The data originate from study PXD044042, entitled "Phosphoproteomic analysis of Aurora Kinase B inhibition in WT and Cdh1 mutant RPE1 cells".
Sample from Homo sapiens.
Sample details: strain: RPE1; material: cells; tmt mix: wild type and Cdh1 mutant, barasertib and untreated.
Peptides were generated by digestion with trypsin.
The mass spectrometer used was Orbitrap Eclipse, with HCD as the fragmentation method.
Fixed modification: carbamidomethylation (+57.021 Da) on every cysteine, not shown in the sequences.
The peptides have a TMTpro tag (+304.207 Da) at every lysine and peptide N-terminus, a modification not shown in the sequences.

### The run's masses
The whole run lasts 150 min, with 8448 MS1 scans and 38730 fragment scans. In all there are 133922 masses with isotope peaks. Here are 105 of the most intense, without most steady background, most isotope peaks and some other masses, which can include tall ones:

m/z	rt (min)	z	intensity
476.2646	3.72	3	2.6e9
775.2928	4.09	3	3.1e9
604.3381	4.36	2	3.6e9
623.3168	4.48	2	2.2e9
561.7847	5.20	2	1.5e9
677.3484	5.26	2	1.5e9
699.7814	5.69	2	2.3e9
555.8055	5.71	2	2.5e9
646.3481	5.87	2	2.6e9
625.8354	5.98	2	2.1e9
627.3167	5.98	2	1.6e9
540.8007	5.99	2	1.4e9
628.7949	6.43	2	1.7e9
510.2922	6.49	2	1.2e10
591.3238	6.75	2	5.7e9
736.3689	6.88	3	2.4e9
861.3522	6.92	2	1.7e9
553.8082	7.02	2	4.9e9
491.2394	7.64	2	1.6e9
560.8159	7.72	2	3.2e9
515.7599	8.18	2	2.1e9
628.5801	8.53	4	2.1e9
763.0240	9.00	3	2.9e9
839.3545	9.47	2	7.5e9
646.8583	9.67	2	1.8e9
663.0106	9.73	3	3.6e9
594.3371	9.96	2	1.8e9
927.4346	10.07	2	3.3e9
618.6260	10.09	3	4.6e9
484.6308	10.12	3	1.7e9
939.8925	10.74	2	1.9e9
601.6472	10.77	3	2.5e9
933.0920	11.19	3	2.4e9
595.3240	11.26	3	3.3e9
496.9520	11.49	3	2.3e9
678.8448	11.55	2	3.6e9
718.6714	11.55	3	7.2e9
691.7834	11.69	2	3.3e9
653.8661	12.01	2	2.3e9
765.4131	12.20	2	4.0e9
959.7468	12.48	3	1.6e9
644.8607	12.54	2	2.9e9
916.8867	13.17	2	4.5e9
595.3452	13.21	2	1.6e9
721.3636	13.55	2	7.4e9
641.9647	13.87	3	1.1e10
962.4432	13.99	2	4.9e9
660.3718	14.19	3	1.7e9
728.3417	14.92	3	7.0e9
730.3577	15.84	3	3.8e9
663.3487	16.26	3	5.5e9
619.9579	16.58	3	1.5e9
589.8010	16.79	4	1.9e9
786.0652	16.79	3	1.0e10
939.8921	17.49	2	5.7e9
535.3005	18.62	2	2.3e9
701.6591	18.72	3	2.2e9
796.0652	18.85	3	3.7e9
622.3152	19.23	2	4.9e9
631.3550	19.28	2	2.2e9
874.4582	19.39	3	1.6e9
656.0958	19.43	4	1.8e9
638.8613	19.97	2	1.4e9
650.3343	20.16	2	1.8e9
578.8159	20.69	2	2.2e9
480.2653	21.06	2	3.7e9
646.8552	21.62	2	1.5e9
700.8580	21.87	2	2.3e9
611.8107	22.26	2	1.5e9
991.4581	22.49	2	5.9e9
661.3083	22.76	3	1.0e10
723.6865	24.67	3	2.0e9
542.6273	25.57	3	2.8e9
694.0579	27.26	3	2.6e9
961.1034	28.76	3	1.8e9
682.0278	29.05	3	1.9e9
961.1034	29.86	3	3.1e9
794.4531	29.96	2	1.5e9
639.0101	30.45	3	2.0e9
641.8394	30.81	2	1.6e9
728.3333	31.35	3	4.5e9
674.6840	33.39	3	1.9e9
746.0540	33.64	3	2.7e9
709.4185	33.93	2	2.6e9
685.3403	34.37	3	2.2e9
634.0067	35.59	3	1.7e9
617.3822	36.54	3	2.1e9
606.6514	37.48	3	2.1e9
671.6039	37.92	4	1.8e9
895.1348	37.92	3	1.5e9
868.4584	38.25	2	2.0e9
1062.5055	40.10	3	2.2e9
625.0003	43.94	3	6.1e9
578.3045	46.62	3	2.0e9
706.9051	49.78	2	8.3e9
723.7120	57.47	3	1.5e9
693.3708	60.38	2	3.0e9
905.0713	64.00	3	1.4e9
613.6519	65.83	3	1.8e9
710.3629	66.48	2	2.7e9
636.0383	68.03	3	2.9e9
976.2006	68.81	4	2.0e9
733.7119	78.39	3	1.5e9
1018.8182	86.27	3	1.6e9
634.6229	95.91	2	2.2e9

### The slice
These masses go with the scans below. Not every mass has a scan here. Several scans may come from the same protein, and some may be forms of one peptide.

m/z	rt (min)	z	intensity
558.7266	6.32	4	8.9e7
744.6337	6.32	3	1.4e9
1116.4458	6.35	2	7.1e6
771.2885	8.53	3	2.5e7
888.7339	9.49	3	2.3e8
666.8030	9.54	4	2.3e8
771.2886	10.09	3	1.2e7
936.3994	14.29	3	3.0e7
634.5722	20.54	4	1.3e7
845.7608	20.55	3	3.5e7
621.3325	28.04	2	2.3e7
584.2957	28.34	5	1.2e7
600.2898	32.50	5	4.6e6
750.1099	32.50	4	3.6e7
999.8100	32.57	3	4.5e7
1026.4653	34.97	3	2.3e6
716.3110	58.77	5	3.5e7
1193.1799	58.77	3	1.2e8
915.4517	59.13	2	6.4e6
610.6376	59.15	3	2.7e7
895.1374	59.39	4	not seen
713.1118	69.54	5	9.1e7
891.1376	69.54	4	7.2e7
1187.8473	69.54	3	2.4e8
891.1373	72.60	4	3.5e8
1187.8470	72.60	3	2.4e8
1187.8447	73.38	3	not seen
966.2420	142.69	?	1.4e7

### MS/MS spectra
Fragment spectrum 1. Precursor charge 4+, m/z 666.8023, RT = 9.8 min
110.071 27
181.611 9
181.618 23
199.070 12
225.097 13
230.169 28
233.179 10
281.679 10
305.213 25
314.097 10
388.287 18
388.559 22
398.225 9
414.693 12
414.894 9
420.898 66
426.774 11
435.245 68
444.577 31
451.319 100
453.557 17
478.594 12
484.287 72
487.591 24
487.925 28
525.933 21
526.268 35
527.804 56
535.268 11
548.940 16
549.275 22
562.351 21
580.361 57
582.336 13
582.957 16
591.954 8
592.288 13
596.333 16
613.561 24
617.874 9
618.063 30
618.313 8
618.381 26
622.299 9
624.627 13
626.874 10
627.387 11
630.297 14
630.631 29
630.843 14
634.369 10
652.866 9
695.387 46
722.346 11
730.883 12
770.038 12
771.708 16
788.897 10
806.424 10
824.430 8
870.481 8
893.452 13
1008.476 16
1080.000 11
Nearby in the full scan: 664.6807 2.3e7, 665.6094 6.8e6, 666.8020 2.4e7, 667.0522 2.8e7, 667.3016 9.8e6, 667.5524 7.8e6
Top candidate: KDDSHS[Phospho]AEDS[Phospho]EDEK
ID confidence: secure
Other possibilities: none
Peaks accounted for: 451.319 = y1+ | 484.287 = b3++ | 580.361 = y2+ | 527.804 = b4++ | 695.387 = y3+ | 110.071 = immonium H | 305.213 = tag ion | 562.351 = y2-H2O+ | 453.557 = b6+++ | 1008.476 = y6-H3PO4+ | 596.333 = b5++ | 630.843 = b6-H3PO4++ | 893.452 = y5-H3PO4+ | 730.883 = b8-H3PO4++ | 426.774 = b2++ | 281.679 = y2-H2O++ | 806.424 = y4-H2O+ | 824.430 = y4+

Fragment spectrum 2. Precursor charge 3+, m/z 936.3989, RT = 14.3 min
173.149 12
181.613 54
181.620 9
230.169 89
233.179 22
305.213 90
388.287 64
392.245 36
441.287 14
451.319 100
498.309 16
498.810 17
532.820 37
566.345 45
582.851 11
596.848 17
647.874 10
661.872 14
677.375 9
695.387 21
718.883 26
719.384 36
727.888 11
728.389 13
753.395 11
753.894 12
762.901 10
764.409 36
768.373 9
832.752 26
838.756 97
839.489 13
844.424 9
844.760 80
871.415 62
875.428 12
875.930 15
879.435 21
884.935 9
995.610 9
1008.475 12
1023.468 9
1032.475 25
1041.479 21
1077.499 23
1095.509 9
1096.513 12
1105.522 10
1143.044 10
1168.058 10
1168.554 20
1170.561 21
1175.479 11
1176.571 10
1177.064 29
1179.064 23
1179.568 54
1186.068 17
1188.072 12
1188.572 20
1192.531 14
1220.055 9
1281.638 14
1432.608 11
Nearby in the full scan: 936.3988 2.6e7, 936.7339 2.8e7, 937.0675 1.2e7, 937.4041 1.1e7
Top candidate: SGKNS[Phospho]QEDS[Phospho]EDS[Phospho]EDK
ID confidence: secure
Other possibilities: none
Peaks accounted for: 451.319 = y1+ | 305.213 = tag ion | 566.345 = y2+ | 532.820 = b5-H3PO4++ | 392.245 = b1+ | 719.384 = b8-H3PO4++ M+1 | 764.409 = y4-H3PO4+ | 718.883 = b8-H3PO4++ | 695.387 = y3+ | 879.435 = y5-H3PO4+ | 596.848 = b6-H3PO4++ | 498.810 = b4++ M+1 | 498.309 = b4++ | 441.287 = b3++ | 1008.475 = y6-H3PO4+ | 1175.479 = y7-H3PO4+ | 995.610 = b4+ | 677.375 = y3-H2O+

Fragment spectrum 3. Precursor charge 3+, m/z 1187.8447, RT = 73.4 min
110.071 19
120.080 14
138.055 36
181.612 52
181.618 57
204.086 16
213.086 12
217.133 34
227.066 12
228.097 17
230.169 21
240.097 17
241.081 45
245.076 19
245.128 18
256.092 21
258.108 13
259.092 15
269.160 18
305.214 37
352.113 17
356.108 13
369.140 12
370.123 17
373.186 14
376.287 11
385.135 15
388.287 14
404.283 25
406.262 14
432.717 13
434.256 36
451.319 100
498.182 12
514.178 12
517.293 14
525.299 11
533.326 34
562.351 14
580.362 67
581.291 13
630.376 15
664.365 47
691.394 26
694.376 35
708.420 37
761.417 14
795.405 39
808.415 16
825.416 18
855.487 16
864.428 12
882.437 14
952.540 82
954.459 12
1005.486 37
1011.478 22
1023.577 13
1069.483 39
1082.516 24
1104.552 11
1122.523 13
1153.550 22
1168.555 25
Top candidate: EM[Oxidation]LMEDVGS[Phospho]EEEQEEEDEAPFQEK
ID confidence: secure
Other possibilities: none
Peaks accounted for: 451.319 = y1+ | 952.540 = y5+ | 580.362 = y2+ | 1069.483 = b6+ | 708.420 = y3+ | 305.214 = tag ion | 1005.486 = b6-CH4SO+ | 434.256 = b1+ | 694.376 = b3+ | 691.394 = y3-NH3+ | 1168.555 = b7+ | 825.416 = b4+ | 855.487 = y4+ | 630.376 = b3-CH4SO+ | 761.417 = b4-CH4SO+ | 120.080 = immonium F | 406.262 = a1+ | 373.186 = PFQ internal | 562.351 = y2-H2O+ | 517.293 = b2-CH4SO+ | 1023.577 = y6+ | 581.291 = b2+ | 954.459 = b5+ | 1104.552 = b7-CH4SO+

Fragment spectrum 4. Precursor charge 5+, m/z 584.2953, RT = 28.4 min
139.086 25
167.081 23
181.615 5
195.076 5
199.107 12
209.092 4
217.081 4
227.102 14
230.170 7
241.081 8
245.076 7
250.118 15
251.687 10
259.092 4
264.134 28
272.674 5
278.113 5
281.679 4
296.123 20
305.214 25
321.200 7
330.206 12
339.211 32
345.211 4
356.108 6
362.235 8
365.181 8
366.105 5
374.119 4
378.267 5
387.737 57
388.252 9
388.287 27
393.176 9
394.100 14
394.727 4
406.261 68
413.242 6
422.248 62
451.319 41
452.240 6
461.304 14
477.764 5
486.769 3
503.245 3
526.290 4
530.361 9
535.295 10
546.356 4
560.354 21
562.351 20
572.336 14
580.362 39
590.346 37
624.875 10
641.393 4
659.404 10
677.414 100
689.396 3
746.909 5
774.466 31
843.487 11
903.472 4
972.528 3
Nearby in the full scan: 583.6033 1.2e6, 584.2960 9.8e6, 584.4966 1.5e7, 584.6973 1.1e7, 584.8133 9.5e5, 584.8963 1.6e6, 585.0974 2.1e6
Top candidate: TPSPKEEDEEPES[Phospho]PPEK
ID confidence: secure
Other possibilities: none
Peaks accounted for: 677.414 = y3+ | 406.261 = b1+ | 422.248 = y5-H3PO4++ | 387.737 = y4++ | 451.319 = y1+ | 580.362 = y2+ | 590.346 = b3+ | 339.211 = y3++ | 774.466 = y4+ | 305.214 = tag ion | 560.354 = b5++ | 562.351 = a3+ | 227.102 = EP internal | 572.336 = b3-H2O+ | 394.100 = PES[Phospho] internal | 330.206 = y3-H2O++ | 199.107 = EP-CO internal | 843.487 = y5-H3PO4+ | 659.404 = y3-H2O+ | 535.295 = y7-H3PO4++ | 624.875 = b6++ | 530.361 = PK internal | 241.081 = EE-H2O internal | 245.076 = ED internal | 356.108 = EED-H2O internal | 378.267 = a1+ | 746.909 = b8++ | 903.472 = PKEED internal | 209.092 = EP-H2O internal | 259.092 = EE internal | 217.081 = ED-CO internal | 281.679 = y2-H2O++ | 374.119 = EED internal | 972.528 = y6-H3PO4+ | 486.769 = y6-H3PO4++ | 503.245 = y16^5 | 689.396 = b7++

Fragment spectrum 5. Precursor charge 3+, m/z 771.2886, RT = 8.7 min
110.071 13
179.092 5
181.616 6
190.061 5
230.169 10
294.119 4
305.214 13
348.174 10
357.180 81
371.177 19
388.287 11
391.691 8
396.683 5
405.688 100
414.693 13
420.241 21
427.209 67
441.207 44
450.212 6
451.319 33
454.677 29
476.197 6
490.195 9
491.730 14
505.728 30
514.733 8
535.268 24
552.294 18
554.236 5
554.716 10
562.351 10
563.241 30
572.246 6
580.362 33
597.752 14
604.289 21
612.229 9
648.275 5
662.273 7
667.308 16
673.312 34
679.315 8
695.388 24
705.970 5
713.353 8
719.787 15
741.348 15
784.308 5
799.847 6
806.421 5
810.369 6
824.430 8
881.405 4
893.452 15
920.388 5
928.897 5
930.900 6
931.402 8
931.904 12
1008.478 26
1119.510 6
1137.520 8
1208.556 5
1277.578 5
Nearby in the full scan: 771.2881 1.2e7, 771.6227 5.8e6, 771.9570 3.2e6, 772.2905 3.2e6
Compared with scan 1, this peptide measures about 352.34 Da lighter. Shared peaks include that scan's y1+, y2+, y3+ and y4+.
Top candidate: DDS[Phospho]HS[Phospho]AEDS[Phospho]EDEK
ID confidence: secure
Other possibilities: none
Peaks accounted for: 451.319 = y1+ | 580.362 = y2+ | 454.677 = b5-H3PO4++ | 1008.478 = y6-H3PO4+ | 695.388 = y3+ | 535.268 = b2+ | 604.289 = b3-H3PO4+ | 420.241 = b1+ | 371.177 = b4-H3PO4++ | 893.452 = y5-H3PO4+ | 741.348 = b4-H3PO4+ | 305.214 = tag ion | 110.071 = immonium H | 562.351 = y2-H2O+ | 554.716 = b7-H3PO4++ | 490.195 = b6-H3PO4++ | 612.229 = b8-H3PO4++ | 1137.520 = y7-H3PO4+ | 824.430 = y4+ | 806.421 = y4-H2O+ | 1208.556 = y8-H3PO4+

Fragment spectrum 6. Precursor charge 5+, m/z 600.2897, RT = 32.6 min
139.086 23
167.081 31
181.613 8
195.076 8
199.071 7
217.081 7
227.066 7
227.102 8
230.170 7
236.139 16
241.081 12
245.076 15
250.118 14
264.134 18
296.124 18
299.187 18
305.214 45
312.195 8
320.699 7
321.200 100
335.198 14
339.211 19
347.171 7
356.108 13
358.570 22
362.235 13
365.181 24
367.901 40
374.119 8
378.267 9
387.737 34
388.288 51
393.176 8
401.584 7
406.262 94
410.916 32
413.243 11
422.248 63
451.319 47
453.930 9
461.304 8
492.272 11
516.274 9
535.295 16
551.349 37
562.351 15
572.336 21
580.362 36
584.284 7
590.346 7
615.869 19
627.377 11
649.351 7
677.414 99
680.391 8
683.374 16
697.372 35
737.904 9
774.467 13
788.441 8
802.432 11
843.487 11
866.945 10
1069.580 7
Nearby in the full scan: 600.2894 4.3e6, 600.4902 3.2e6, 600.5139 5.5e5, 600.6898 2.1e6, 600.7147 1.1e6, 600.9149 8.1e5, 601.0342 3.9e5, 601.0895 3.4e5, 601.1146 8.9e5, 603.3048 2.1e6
Relative to scan 4, the neutral mass is about 79.97 Da heavier. Shared peaks include scan 4's b1+, y1+, y2+, y3+, y3++, y4+ and y4++.
Top candidate: TPS[Phospho]PKEEDEEPES[Phospho]PPEK
ID confidence: secure
Other possibilities: none
Peaks accounted for: 677.414 = y3+ | 406.262 = b1+ | 422.248 = y5-H3PO4++ | 451.319 = y1+ | 305.214 = tag ion | 551.349 = b5-H3PO4++ | 580.362 = y2+ | 387.737 = y4++ | 572.336 = b3-H3PO4+ | 339.211 = y3++ | 615.869 = b6-H3PO4++ | 535.295 = y7-H3PO4++ | 562.351 = y2-H2O+ | 245.076 = ED internal | 774.467 = y4+ | 356.108 = EED-H2O internal | 802.432 = b9-H3PO4++ | 843.487 = y5-H3PO4+ | 866.945 = b10-H3PO4++ | 378.267 = a1+ | 737.904 = b8-H3PO4++ | 227.102 = EP internal | 374.119 = EED internal | 680.391 = b7-H3PO4++ | 788.441 = PKEE internal | 584.284 = y7++ | 227.066 = ED-H2O internal | 217.081 = ED-CO internal | 1069.580 = y7-H3PO4+

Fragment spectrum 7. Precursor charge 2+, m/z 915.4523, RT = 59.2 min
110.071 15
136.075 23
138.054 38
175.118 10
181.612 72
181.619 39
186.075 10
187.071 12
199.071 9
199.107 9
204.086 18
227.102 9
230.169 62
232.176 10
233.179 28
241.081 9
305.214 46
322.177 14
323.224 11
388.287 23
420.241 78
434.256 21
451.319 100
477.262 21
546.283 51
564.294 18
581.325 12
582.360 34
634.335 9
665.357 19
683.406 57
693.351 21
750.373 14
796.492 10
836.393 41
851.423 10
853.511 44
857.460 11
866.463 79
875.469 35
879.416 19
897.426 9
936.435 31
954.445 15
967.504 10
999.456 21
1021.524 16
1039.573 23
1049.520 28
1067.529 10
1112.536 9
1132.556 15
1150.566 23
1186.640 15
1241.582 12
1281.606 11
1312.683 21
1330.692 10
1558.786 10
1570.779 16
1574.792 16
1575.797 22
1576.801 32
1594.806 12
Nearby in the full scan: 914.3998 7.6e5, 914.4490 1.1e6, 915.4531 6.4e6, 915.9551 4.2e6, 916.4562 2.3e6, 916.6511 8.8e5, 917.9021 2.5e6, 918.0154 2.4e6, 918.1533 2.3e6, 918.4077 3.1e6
Top candidate: DGS[Phospho]FGEGLTMK
ID confidence: secure
Other possibilities: none
Peaks accounted for: 451.319 = y1+ | 866.463 = p-H3PO4++ | 420.241 = b1+ | 683.406 = y3+ | 546.283 = b3-H3PO4+ | 305.214 = tag ion | 853.511 = y5+ | 582.360 = y2+ | 936.435 = b7-H3PO4+ | 1049.520 = b8-H3PO4+ | 1150.566 = b9-H3PO4+ | 1039.573 = y7+ | 477.262 = b2+ | 693.351 = b4-H3PO4+ | 1312.683 = y10-H3PO4+ | 879.416 = b6-H3PO4+ | 1186.640 = y8+ | 750.373 = b5-H3PO4+ | 187.071 = GE internal | 1281.606 = b10-H3PO4+ | 796.492 = y4+

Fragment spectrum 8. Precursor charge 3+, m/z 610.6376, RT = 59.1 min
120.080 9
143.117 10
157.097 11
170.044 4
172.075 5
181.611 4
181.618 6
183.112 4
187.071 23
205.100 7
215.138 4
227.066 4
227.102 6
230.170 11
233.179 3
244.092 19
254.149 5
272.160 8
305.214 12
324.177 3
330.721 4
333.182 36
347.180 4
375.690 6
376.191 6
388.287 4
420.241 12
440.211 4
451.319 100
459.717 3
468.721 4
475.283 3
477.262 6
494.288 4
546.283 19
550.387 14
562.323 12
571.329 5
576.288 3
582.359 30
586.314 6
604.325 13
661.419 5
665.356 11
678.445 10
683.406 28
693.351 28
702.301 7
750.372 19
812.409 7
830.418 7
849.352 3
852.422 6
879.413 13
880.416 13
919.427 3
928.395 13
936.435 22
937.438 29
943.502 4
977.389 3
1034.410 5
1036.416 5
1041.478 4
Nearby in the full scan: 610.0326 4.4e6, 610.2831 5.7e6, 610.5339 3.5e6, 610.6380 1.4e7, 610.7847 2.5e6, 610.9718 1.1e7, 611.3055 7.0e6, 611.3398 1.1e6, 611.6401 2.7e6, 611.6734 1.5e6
The same neutral mass as scan 7, in a different charge state and at about the same time. The peaks in common include that scan's b1+, b2+, y1+, y2+ and y3+.
Top candidate: DGS[Phospho]FGEGLTMK
ID confidence: secure
Other possibilities: none
Peaks accounted for: 451.319 = y1+ | 582.359 = y2+ | 683.406 = y3+ | 693.351 = b4-H3PO4+ | 187.071 = GE internal | 936.435 = b7-H3PO4+ | 244.092 = GEG internal | 546.283 = b3-H3PO4+ | 750.372 = b5-H3PO4+ | 880.416 = b6-H3PO4+ M+1 | 879.413 = b6-H3PO4+ | 305.214 = tag ion | 420.241 = b1+ | 120.080 = immonium F | 272.160 = GLT internal | 477.262 = b2+ | 254.149 = GLT-H2O internal | 1034.410 = b7+ | 215.138 = LT internal | 977.389 = b6+

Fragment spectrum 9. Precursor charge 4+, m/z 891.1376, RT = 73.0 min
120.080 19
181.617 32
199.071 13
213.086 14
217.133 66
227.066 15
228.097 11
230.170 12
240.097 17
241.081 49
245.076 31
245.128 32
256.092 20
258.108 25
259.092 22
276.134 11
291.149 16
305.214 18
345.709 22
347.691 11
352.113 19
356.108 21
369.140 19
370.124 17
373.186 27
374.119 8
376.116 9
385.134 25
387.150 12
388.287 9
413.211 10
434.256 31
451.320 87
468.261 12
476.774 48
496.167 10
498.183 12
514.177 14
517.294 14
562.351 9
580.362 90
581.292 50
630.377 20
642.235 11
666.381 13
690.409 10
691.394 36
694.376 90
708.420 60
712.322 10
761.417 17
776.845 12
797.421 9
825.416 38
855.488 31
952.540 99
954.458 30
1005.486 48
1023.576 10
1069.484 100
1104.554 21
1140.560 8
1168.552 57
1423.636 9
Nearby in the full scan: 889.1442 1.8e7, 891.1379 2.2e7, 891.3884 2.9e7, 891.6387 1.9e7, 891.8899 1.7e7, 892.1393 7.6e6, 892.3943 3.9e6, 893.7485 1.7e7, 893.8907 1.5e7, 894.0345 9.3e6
The same neutral mass as scan 3, in a different charge state and at about the same time. Recurring here: that scan's b6+, b7+, y1+, y2+, y3+, y4+, y5+ and y6+.
Top candidate: EM[Oxidation]LMEDVGS[Phospho]EEEQEEEDEAPFQEK
ID confidence: secure
Other possibilities: none
Peaks accounted for: 1069.484 = b6+ | 952.540 = y5+ | 694.376 = b3+ | 580.362 = y2+ | 451.320 = y1+ | 217.133 = PF-CO internal | 708.420 = y3+ | 1168.552 = b7+ | 581.292 = b2+ | 241.081 = EE-H2O internal | 476.774 = y5++ | 1005.486 = b6-CH4SO+ | 825.416 = b4+ | 691.394 = y3-NH3+ | 245.128 = PF internal | 245.076 = ED internal | 855.488 = y4+ | 434.256 = b1+ | 954.458 = b5+ | 373.186 = PFQ internal | 258.108 = EQ internal | 345.709 = y3-H2O++ | 259.092 = EE internal | 356.108 = EED-H2O internal | 1104.554 = b7-CH4SO+ | 630.377 = b3-CH4SO+ | 369.140 = EEQ-H2O internal | 120.080 = immonium F | 305.214 = tag ion | 240.097 = EQ-H2O internal | 761.417 = b4-CH4SO+ | 227.066 = ED-H2O internal | 517.294 = b2-CH4SO+ | 666.381 = a3+ | 468.261 = y5-NH3++ | 387.150 = EEQ internal | 276.134 = FQ internal | 690.409 = y3-H2O+ | 1023.576 = y6+ | 562.351 = y2-H2O+ | 797.421 = a4+ | 1423.636 = b10-H3PO4+ | 376.116 = MED internal | 374.119 = EED internal | 1140.560 = a7+

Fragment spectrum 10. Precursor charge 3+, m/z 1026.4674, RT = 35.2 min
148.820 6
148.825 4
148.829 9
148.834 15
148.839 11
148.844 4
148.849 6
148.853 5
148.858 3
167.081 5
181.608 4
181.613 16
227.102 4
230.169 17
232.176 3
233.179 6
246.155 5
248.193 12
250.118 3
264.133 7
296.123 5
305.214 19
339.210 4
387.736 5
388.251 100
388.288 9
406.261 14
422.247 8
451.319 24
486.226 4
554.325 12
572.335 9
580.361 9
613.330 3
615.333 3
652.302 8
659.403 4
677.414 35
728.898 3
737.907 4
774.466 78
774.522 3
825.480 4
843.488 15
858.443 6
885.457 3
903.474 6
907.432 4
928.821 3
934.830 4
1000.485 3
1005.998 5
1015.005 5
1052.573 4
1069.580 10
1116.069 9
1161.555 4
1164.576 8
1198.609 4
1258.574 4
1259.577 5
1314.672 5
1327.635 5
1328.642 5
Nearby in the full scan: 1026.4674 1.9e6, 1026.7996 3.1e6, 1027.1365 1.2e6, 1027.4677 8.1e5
Compared with scan 6, the neutral mass is about 79.97 Da heavier. The peaks in common include scan 6's y1+, y2+, y3+, y3++, y4+ and y4++. Shifted by that mass: that scan's b1+ to 486.226.
Top candidate: T[Phospho]PS[Phospho]PKEEDEEPES[Phospho]PPEK
ID confidence: uncertain
Other possibilities: none
Peaks accounted for: 774.466 = y4+ | 677.414 = y3+ | 451.319 = y1+ | 305.214 = tag ion | 843.488 = y5-H3PO4+ | 1069.580 = y7-H3PO4+ | 580.361 = y2+ | 422.247 = y5-H3PO4++ | 652.302 = b3-H3PO4+ | 903.474 = PKEED internal | 387.736 = y4++ | 659.403 = y3-H2O+ | 339.210 = y3++ | 486.226 = b1+

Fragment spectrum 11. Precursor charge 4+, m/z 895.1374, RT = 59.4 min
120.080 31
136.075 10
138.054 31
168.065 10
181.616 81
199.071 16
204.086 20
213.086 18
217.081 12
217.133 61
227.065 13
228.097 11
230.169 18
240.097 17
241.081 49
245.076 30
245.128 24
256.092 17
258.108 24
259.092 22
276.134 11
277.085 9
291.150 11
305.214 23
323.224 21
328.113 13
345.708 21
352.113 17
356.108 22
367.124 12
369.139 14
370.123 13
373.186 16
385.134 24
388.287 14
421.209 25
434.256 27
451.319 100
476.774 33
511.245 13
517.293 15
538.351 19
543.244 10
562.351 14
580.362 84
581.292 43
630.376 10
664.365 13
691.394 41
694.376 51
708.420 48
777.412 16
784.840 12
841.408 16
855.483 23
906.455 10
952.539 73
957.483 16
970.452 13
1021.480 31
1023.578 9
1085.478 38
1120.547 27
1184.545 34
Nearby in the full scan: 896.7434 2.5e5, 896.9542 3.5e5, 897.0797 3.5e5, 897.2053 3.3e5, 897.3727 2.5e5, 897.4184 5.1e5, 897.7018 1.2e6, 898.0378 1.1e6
Relative to scan 9, this peptide measures about 16.00 Da heavier. Recurring here: that scan's b3+, y1+, y2+, y3+, y4+, y5+, y5++ and y6+. Shifted by that mass: scan 9's b4+ to 841.408, b5+ to 970.452, b6+ to 1085.478, b7+ to 1184.545.
Top candidate: EM[Oxidation]LM[Oxidation]EDVGS[Phospho]EEEQEEEDEAPFQEK
ID confidence: secure
Other possibilities: none
Peaks accounted for: 451.319 = y1+ | 580.362 = y2+ | 952.539 = y5+ | 217.133 = PF-CO internal | 694.376 = b3+ | 241.081 = EE-H2O internal | 708.420 = y3+ | 581.292 = b2+ | 691.394 = y3-NH3+ | 1085.478 = b6+ | 1184.545 = b7+ | 476.774 = y5++ | 1021.480 = b6-CH4SO+ | 120.080 = immonium F | 245.076 = ED internal | 434.256 = b1+ | 1120.547 = b7-CH4SO+ | 258.108 = EQ internal | 245.128 = PF internal | 855.483 = y4+ | 305.214 = tag ion | 259.092 = EE internal | 345.708 = y3-H2O++ | 240.097 = EQ-H2O internal | 373.186 = PFQ internal | 777.412 = b4-CH4SO+ | 841.408 = b4+ | 517.293 = b2-CH4SO+ | 562.351 = y2-H2O+ | 970.452 = b5+ | 227.065 = ED-H2O internal | 217.081 = ED-CO internal | 276.134 = FQ internal | 906.455 = b5-CH4SO+ | 630.376 = b3-CH4SO+ | 1023.578 = y6+ | 277.085 = M[Oxidation]E internal

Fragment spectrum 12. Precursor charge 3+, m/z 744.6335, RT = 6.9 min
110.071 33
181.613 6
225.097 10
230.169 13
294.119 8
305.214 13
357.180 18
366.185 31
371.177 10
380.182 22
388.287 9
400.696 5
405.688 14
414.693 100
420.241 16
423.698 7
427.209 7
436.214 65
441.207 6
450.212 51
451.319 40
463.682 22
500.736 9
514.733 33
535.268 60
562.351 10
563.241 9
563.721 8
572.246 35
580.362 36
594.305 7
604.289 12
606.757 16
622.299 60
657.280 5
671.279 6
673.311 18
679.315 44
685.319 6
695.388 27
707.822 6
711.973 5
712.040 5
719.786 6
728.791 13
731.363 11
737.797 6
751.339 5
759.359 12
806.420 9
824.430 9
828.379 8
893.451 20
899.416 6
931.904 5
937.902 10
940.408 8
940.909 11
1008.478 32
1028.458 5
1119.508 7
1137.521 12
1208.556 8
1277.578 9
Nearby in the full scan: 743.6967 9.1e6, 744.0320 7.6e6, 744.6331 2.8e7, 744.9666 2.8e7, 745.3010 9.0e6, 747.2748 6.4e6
Relative to scan 5, this peptide measures about 79.97 Da lighter. Shared peaks include scan 5's b1+, b2+, y1+, y2+, y3+ and y4+.
Top candidate: DDSHS[Phospho]AEDS[Phospho]EDEK
ID confidence: secure
Other possibilities: none
Peaks accounted for: 414.693 = b5-H3PO4++ | 622.299 = b3+ | 535.268 = b2+ | 450.212 = b6-H3PO4++ | 451.319 = y1+ | 580.362 = y2+ | 572.246 = b8-H3PO4++ | 514.733 = b7-H3PO4++ | 110.071 = immonium H | 1008.478 = y6-H3PO4+ | 695.388 = y3+ | 380.182 = b4++ | 463.682 = b5++ | 893.451 = y5-H3PO4+ | 420.241 = b1+ | 305.214 = tag ion | 759.359 = b4+ | 604.289 = b3-H2O+ | 1137.521 = y7-H3PO4+ | 731.363 = a4+ | 225.097 = SH internal | 371.177 = b4-H2O++ | 562.351 = y2-H2O+ | 806.420 = y4-H2O+ | 824.430 = y4+ | 1208.556 = y8-H3PO4+ | 828.379 = b5-H3PO4+ | 563.721 = b7++ | 594.305 = a3+ | 899.416 = b6-H3PO4+ | 711.973 = p-H3PO4+++ | 1028.458 = b7-H3PO4+

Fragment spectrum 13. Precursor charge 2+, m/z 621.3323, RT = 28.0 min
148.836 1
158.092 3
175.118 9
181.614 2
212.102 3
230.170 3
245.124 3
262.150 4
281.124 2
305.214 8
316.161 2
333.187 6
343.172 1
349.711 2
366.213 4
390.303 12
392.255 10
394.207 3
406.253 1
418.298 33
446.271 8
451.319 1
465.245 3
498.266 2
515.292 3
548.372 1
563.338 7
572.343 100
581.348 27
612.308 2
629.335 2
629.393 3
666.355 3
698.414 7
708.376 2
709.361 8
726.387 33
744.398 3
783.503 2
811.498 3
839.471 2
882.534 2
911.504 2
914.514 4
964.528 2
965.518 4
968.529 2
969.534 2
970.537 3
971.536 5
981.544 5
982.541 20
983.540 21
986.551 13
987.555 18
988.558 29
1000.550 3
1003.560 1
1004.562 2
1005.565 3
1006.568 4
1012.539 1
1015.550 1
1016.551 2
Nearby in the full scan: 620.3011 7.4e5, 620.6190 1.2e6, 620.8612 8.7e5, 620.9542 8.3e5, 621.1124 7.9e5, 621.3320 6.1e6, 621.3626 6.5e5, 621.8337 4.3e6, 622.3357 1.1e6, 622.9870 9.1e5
Top candidate: LPNS[Phospho]IASR
ID confidence: secure
Other possibilities: none
Peaks accounted for: 572.343 = p-H3PO4++ | 418.298 = b1+ | 726.387 = y7-H3PO4+ | 390.303 = a1+ | 175.118 = y1+ | 446.271 = y4+ | 305.214 = tag ion | 698.414 = b4-H3PO4+ | 333.187 = y3+ | 262.150 = y2+ | 515.292 = y5-H3PO4+ | 245.124 = y2-NH3+ | 629.393 = b3+ | 158.092 = y1-NH3+ | 212.102 = PN internal | 811.498 = b5-H3PO4+ | 316.161 = y3-NH3+ | 882.534 = b6-H3PO4+ | 629.335 = y6-H3PO4+

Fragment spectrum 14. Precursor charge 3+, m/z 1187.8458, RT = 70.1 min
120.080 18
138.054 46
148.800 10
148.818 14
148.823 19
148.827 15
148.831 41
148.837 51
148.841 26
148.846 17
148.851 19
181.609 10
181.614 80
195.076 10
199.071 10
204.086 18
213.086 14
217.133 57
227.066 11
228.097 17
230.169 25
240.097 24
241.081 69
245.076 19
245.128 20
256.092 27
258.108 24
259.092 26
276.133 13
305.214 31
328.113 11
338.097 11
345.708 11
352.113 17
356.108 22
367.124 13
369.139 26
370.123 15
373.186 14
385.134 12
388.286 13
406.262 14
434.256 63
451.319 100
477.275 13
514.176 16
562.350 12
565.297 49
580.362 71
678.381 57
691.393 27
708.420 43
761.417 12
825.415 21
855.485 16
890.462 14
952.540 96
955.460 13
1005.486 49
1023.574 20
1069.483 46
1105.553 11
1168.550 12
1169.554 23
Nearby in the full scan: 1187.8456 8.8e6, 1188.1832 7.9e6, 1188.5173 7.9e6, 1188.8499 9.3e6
Same precursor as scan 3, but 3 min earlier. A modification may sit on another residue here, which would move the fragments between the two sites. Recurring here: that scan's b6+, b7+, y1+, y2+, y3+, y4+, y5+ and y6+.
Top candidate: EMLM[Oxidation]EDVGS[Phospho]EEEQEEEDEAPFQEK
ID confidence: secure
Other possibilities: none
Peaks accounted for: 451.319 = y1+ | 952.540 = y5+ | 580.362 = y2+ | 434.256 = b1+ | 678.381 = b3+ | 1005.486 = b6-CH4SO+ | 565.297 = b2+ | 1069.483 = b6+ | 708.420 = y3+ | 305.214 = tag ion | 691.393 = y3-NH3+ | 825.415 = b4+ | 1023.574 = y6+ | 120.080 = immonium F | 855.485 = y4+ | 373.186 = PFQ internal | 406.262 = a1+ | 890.462 = b5-CH4SO+ | 1168.550 = b7+ | 562.350 = y2-H2O+ | 761.417 = b4-CH4SO+ | 345.708 = y3-H2O++

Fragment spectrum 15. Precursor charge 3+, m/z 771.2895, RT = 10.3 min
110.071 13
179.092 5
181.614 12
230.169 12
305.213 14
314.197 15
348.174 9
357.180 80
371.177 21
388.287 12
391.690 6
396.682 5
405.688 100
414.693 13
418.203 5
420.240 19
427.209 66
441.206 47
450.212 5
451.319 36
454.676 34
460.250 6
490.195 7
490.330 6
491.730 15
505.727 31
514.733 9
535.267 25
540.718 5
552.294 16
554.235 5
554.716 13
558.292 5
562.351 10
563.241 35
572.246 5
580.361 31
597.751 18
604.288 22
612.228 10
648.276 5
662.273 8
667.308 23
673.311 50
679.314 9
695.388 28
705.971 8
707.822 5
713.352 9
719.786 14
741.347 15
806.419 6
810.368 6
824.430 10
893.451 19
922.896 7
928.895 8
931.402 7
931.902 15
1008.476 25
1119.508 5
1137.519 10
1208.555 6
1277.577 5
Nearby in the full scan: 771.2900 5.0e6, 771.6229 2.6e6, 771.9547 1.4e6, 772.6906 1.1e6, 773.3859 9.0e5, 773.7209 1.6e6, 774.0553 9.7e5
The same precursor as scan 5, but 2 min later. Shared peaks include that scan's b1+, b2+, y1+, y2+, y3+ and y4+.
Top candidate: DDS[Phospho]HS[Phospho]AEDS[Phospho]EDEK
ID confidence: secure
Other possibilities: none
Peaks accounted for: 451.319 = y1+ | 454.676 = b5-H3PO4++ | 580.361 = y2+ | 695.388 = y3+ | 1008.476 = y6-H3PO4+ | 535.267 = b2+ | 604.288 = b3-H3PO4+ | 371.177 = b4-H3PO4++ | 420.240 = b1+ | 893.451 = y5-H3PO4+ | 741.347 = b4-H3PO4+ | 305.213 = tag ion | 110.071 = immonium H | 554.716 = b7-H3PO4++ | 824.430 = y4+ | 1137.519 = y7-H3PO4+ | 612.228 = b8-H3PO4++ | 562.351 = y2-H2O+ | 490.195 = b6-H3PO4++ | 806.419 = y4-H2O+ | 1208.555 = y8-H3PO4+

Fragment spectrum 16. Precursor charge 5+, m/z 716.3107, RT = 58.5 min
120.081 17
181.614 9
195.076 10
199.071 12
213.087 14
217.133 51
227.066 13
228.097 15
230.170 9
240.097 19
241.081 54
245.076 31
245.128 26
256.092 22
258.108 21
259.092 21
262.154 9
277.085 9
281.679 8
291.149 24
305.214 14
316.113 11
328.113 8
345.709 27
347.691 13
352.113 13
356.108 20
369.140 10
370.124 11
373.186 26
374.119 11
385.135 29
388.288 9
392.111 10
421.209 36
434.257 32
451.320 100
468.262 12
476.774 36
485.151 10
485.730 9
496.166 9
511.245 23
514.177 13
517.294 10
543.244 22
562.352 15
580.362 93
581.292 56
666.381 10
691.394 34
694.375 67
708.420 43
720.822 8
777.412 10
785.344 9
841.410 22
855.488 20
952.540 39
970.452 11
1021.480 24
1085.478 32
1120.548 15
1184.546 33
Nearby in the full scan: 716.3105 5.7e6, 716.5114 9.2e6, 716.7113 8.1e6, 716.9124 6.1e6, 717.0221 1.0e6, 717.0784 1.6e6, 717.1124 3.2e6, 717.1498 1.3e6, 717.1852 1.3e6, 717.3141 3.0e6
The same neutral mass as scan 11, in a different charge state. Shared peaks include scan 11's b6+, b7+, y1+, y2+, y3+, y4+, y5+ and y5++.
Top candidate: EM[Oxidation]LM[Oxidation]EDVGS[Phospho]EEEQEEEDEAPFQEK
ID confidence: secure
Other possibilities: none
Peaks accounted for: 451.320 = y1+ | 580.362 = y2+ | 694.375 = b3+ | 581.292 = b2+ | 241.081 = EE-H2O internal | 217.133 = PF-CO internal | 708.420 = y3+ | 952.540 = y5+ | 476.774 = y5++ | 691.394 = y3-NH3+ | 1184.546 = b7+ | 1085.478 = b6+ | 434.257 = b1+ | 245.076 = ED internal | 345.709 = y3-H2O++ | 245.128 = PF internal | 373.186 = PFQ internal | 1021.480 = b6-CH4SO+ | 841.410 = b4+ | 259.092 = EE internal | 258.108 = EQ internal | 855.488 = y4+ | 356.108 = EED-H2O internal | 240.097 = EQ-H2O internal | 120.081 = immonium F | 1120.548 = b7-CH4SO+ | 562.352 = y2-H2O+ | 305.214 = tag ion | 227.066 = ED-H2O internal | 468.262 = y5-NH3++ | 374.119 = EED internal | 970.452 = b5+ | 316.113 = DEA internal | 666.381 = a3+ | 392.111 = M[Oxidation]ED internal | 517.294 = b2-CH4SO+ | 777.412 = b4-CH4SO+ | 277.085 = M[Oxidation]E internal | 281.679 = y2-H2O++

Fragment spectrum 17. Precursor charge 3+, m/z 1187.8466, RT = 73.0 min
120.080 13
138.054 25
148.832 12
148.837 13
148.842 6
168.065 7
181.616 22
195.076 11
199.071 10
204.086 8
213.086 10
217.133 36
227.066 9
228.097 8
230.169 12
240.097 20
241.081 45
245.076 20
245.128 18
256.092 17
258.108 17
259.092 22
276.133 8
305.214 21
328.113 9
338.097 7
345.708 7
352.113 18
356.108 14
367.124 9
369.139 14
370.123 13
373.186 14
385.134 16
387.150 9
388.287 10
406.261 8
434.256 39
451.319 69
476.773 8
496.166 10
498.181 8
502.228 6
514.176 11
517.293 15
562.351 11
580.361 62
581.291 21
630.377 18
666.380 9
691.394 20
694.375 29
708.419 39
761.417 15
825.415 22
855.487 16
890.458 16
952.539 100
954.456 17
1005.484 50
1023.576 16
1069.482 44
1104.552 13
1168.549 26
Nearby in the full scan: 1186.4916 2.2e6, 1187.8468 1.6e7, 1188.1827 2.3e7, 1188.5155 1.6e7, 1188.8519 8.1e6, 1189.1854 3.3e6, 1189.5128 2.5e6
Same precursor as scan 14, but 3 min later. A modification may sit on another residue here, which would move the fragments between the two sites. Shared peaks include that scan's b6+, b7+, y1+, y2+, y3+, y4+, y5+ and y6+.
Top candidate: EM[Oxidation]LMEDVGS[Phospho]EEEQEEEDEAPFQEK
ID confidence: secure
Other possibilities: none
Peaks accounted for: 952.539 = y5+ | 451.319 = y1+ | 580.361 = y2+ | 1005.484 = b6-CH4SO+ | 241.081 = EE-H2O internal | 1069.482 = b6+ | 434.256 = b1+ | 708.419 = y3+ | 217.133 = PF-CO internal | 694.375 = b3+ | 1168.549 = b7+ | 825.415 = b4+ | 259.092 = EE internal | 305.214 = tag ion | 581.291 = b2+ | 691.394 = y3-NH3+ | 245.076 = ED internal | 240.097 = EQ-H2O internal | 245.128 = PF internal | 630.377 = b3-CH4SO+ | 258.108 = EQ internal | 954.456 = b5+ | 855.487 = y4+ | 1023.576 = y6+ | 890.458 = b5-CH4SO+ | 761.417 = b4-CH4SO+ | 517.293 = b2-CH4SO+ | 373.186 = PFQ internal | 369.139 = EEQ-H2O internal | 1104.552 = b7-CH4SO+ | 120.080 = immonium F | 562.351 = y2-H2O+ | 666.380 = a3+ | 227.066 = ED-H2O internal | 387.150 = EEQ internal | 276.133 = FQ internal | 476.773 = y5++ | 406.261 = a1+ | 345.708 = y3-H2O++ | 502.228 = PFQE internal

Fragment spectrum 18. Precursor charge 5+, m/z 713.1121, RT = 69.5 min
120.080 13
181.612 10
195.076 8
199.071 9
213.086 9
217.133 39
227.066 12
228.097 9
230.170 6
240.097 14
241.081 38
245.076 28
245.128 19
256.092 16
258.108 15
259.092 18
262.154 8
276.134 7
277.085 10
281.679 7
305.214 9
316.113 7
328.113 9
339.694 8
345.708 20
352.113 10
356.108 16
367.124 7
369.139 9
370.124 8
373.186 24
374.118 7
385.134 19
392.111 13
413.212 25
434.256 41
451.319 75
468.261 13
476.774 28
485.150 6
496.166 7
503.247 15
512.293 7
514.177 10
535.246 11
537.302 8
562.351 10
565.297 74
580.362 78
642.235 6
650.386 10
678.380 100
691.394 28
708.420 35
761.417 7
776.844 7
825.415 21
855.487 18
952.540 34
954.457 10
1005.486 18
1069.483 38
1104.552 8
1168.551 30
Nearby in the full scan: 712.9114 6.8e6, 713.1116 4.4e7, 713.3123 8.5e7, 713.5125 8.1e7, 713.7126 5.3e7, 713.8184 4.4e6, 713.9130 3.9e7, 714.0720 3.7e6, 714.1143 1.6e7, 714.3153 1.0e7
Same neutral mass as scan 9, in a different charge state, but 3 min earlier. A modification may sit on another residue here, which would move the fragments between the two sites. Recurring here: that scan's b6+, b7+, y1+, y2+, y3+, y4+, y5+ and y5++.
Top candidate: EMLM[Oxidation]EDVGS[Phospho]EEEQEEEDEAPFQEK
ID confidence: secure
Other possibilities: none
Peaks accounted for: 678.380 = b3+ | 580.362 = y2+ | 451.319 = y1+ | 565.297 = b2+ | 434.256 = b1+ | 217.133 = PF-CO internal | 241.081 = EE-H2O internal | 1069.483 = b6+ | 708.420 = y3+ | 952.540 = y5+ | 1168.551 = b7+ | 691.394 = y3-NH3+ | 245.076 = ED internal | 476.774 = y5++ | 373.186 = PFQ internal | 825.415 = b4+ | 345.708 = y3-H2O++ | 245.128 = PF internal | 259.092 = EE internal | 1005.486 = b6-CH4SO+ | 855.487 = y4+ | 356.108 = EED-H2O internal | 258.108 = EQ internal | 240.097 = EQ-H2O internal | 392.111 = M[Oxidation]ED internal | 120.080 = immonium F | 468.261 = y5-NH3++ | 227.066 = ED-H2O internal | 562.351 = y2-H2O+ | 277.085 = M[Oxidation]E internal | 954.457 = b5+ | 650.386 = a3+ | 305.214 = tag ion | 537.302 = a2+ | 1104.552 = b7-CH4SO+ | 281.679 = y2-H2O++ | 316.113 = DEA internal | 512.293 = y6++ | 761.417 = b4-CH4SO+ | 374.118 = EED internal | 276.134 = FQ internal

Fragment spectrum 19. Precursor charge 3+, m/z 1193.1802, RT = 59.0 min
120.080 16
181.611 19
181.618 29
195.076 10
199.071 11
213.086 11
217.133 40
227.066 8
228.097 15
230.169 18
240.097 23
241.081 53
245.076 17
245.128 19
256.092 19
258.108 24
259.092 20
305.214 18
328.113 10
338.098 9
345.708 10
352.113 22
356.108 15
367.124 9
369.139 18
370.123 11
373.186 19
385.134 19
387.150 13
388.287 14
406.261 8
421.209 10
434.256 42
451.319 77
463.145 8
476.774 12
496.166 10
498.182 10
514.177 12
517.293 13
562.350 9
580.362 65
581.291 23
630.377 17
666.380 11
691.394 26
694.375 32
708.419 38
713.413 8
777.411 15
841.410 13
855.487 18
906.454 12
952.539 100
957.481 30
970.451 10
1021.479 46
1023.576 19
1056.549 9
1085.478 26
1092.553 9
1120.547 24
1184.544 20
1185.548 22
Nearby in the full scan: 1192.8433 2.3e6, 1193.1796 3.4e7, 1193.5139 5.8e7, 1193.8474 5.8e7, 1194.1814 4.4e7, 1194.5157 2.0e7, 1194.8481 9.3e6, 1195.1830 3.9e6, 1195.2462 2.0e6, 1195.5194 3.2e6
The same neutral mass as scan 16, at another charge. Recurring here: that scan's b6+, b7+, y1+, y2+, y3+, y4+, y5+ and y5++.
Top candidate: EM[Oxidation]LM[Oxidation]EDVGS[Phospho]EEEQEEEDEAPFQEK
ID confidence: secure
Other possibilities: none
Peaks accounted for: 952.539 = y5+ | 451.319 = y1+ | 580.362 = y2+ | 241.081 = EE-H2O internal | 1021.479 = b6-CH4SO+ | 434.256 = b1+ | 217.133 = PF-CO internal | 708.419 = y3+ | 694.375 = b3+ | 691.394 = y3-NH3+ | 1085.478 = b6+ | 1120.547 = b7-CH4SO+ | 258.108 = EQ internal | 240.097 = EQ-H2O internal | 581.291 = b2+ | 1185.548 = b7+ M+1 | 259.092 = EE internal | 1184.544 = b7+ | 1023.576 = y6+ | 245.128 = PF internal | 373.186 = PFQ internal | 369.139 = EEQ-H2O internal | 855.487 = y4+ | 305.214 = tag ion | 245.076 = ED internal | 630.377 = b3-CH4SO+ | 120.080 = immonium F | 777.411 = b4-CH4SO+ | 517.293 = b2-CH4SO+ | 841.410 = b4+ | 387.150 = EEQ internal | 476.774 = y5++ | 906.454 = b5-CH4SO+ | 666.380 = a3+ | 345.708 = y3-H2O++ | 970.451 = b5+ | 562.350 = y2-H2O+ | 406.261 = a1+ | 227.066 = ED-H2O internal

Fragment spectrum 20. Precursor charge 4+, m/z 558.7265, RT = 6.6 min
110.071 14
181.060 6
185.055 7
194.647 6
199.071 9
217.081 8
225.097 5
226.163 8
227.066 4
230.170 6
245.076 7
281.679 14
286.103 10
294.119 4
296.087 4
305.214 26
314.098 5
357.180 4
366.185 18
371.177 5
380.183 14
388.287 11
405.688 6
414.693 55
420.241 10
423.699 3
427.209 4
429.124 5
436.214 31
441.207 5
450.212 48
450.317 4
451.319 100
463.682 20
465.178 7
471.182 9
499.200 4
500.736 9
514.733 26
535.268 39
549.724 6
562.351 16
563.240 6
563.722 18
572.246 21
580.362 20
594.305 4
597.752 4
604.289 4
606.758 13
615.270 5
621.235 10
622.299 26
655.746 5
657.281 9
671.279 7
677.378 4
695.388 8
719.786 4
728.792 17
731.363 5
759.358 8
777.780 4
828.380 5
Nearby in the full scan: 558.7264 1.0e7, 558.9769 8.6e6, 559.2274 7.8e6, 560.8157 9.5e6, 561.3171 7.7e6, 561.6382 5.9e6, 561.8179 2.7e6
Same neutral mass as scan 12, in a different charge state and at about the same time. Shared peaks include scan 12's b3+, b4+, b4++, b5++, b7++, y1+, y2+ and y3+.
Top candidate: DDSHS[Phospho]AEDS[Phospho]EDEK
ID confidence: secure
Other possibilities: none
Peaks accounted for: 451.319 = y1+ | 414.693 = b5-H3PO4++ | 450.212 = b6-H3PO4++ | 535.268 = b2+ | 622.299 = b3+ | 514.733 = b7-H3PO4++ | 305.214 = tag ion | 572.246 = b8-H3PO4++ | 580.362 = y2+ | 463.682 = b5++ | 563.722 = b7++ | 562.351 = y2-H2O+ | 380.183 = b4++ | 110.071 = immonium H | 281.679 = y2-H2O++ | 420.241 = b1+ | 621.235 = b8++ | 226.163 = y1++ | 759.358 = b4+ | 695.388 = y3+ | 217.081 = ED-CO internal | 245.076 = ED internal | 655.746 = b9-H3PO4++ | 225.097 = SH internal | 731.363 = a4+ | 828.380 = b5-H3PO4+ | 371.177 = b4-H2O++ | 604.289 = b3-H2O+ | 777.780 = b11-H3PO4++ | 677.378 = y3-H2O+ | 499.200 = b6++ | 227.066 = ED-H2O internal | 594.305 = a3+

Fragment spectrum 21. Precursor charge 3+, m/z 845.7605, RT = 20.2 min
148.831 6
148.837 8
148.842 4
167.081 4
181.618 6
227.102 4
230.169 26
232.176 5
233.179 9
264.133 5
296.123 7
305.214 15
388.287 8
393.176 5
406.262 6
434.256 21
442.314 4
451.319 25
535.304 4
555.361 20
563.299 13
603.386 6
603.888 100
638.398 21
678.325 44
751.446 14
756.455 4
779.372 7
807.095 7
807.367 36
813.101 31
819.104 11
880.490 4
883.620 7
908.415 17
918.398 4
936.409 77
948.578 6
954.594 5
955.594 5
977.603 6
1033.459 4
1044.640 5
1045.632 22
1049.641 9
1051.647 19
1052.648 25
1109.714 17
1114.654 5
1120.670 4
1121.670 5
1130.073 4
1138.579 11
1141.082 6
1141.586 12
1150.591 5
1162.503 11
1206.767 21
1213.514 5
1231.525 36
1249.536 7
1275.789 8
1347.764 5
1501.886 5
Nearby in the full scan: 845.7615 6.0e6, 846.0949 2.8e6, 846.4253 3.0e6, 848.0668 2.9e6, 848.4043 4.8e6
Top candidate: EEDEEPES[Phospho]PPEKK
ID confidence: secure
Other possibilities: none
Peaks accounted for: 603.888 = y5++ | 936.409 = b5+ | 678.325 = b3+ | 1231.525 = b8-H3PO4+ | 807.367 = b4+ | 813.101 = p-H3PO4+++ | 451.319 = y1+ | 434.256 = b1+ | 638.398 = y6-H3PO4++ | 1206.767 = y5+ | 555.361 = y4++ | 908.415 = a5+ | 1109.714 = y4+ | 305.214 = tag ion | 751.446 = y8-H3PO4++ | 563.299 = b2+ | 1162.503 = b7+ | 1275.789 = y6-H3PO4+ | 779.372 = a4+ | 883.620 = y2+ | 406.262 = a1+ | 1501.886 = y8-H3PO4+ | 756.455 = PPEK internal | 1033.459 = b6+ | 442.314 = y2++ | 880.490 = y10-H3PO4++ | 918.398 = b5-H2O+ | 535.304 = a2+ | 227.102 = EP internal

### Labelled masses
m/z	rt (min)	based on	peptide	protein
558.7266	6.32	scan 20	DDSHS[Phospho]AEDS[Phospho]EDEK	NUCKS1
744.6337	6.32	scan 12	DDSHS[Phospho]AEDS[Phospho]EDEK	NUCKS1
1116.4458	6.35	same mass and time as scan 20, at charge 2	DDSHS[Phospho]AEDS[Phospho]EDEK	NUCKS1
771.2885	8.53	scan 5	DDS[Phospho]HS[Phospho]AEDS[Phospho]EDEK	NUCKS1
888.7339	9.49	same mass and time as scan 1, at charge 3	KDDSHS[Phospho]AEDS[Phospho]EDEK	NUCKS1
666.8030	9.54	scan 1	KDDSHS[Phospho]AEDS[Phospho]EDEK	NUCKS1
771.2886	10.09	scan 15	DDS[Phospho]HS[Phospho]AEDS[Phospho]EDEK	NUCKS1
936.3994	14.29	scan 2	SGKNS[Phospho]QEDS[Phospho]EDS[Phospho]EDK	NUCKS1
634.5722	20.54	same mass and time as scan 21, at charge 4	EEDEEPES[Phospho]PPEKK	NUCKS1
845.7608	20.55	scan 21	EEDEEPES[Phospho]PPEKK	NUCKS1
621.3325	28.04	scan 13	LPNS[Phospho]IASR	TTC7A
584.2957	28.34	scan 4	TPSPKEEDEEPES[Phospho]PPEK	NUCKS1
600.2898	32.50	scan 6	TPS[Phospho]PKEEDEEPES[Phospho]PPEK	NUCKS1
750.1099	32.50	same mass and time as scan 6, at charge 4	TPS[Phospho]PKEEDEEPES[Phospho]PPEK	NUCKS1
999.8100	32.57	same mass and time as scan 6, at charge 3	TPS[Phospho]PKEEDEEPES[Phospho]PPEK	NUCKS1
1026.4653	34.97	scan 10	T[Phospho]PS[Phospho]PKEEDEEPES[Phospho]PPEK (uncertain)	NUCKS1, if the peptide is right
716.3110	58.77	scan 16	EM[Oxidation]LM[Oxidation]EDVGS[Phospho]EEEQEEEDEAPFQEK	NUCKS1
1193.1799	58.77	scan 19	EM[Oxidation]LM[Oxidation]EDVGS[Phospho]EEEQEEEDEAPFQEK	NUCKS1
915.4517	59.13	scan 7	DGS[Phospho]FGEGLTMK	TTC7A
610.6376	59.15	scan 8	DGS[Phospho]FGEGLTMK	TTC7A
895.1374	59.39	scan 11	EM[Oxidation]LM[Oxidation]EDVGS[Phospho]EEEQEEEDEAPFQEK	NUCKS1
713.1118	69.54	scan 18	EMLM[Oxidation]EDVGS[Phospho]EEEQEEEDEAPFQEK	NUCKS1
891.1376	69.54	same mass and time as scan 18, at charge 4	EMLM[Oxidation]EDVGS[Phospho]EEEQEEEDEAPFQEK	NUCKS1
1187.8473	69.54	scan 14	EMLM[Oxidation]EDVGS[Phospho]EEEQEEEDEAPFQEK	NUCKS1
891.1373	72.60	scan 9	EM[Oxidation]LMEDVGS[Phospho]EEEQEEEDEAPFQEK	NUCKS1
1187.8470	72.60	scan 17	EM[Oxidation]LMEDVGS[Phospho]EEEQEEEDEAPFQEK	NUCKS1
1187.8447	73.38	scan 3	EM[Oxidation]LMEDVGS[Phospho]EEEQEEEDEAPFQEK	NUCKS1
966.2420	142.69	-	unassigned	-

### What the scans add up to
- Scans 1, 2, 3, 4, 5, 6, 9, 11, 12, 14, 15, 16, 17, 18, 19, 20 and 21: 6 peptides of Nuclear ubiquitous casein and cyclin-dependent kinase substrate 1 (NUCKS1, Q9H1E3). These scans cover residues 50-64, 70-83, 105-128 and 202-219 of its 243 residues. Scan 10 may belong here too.
- Scans 7, 8 and 13: 2 peptides of Tetratricopeptide repeat protein 7A (TTC7A, Q9ULT0). These scans cover residues 179-186 and 645-655 of its 858 residues.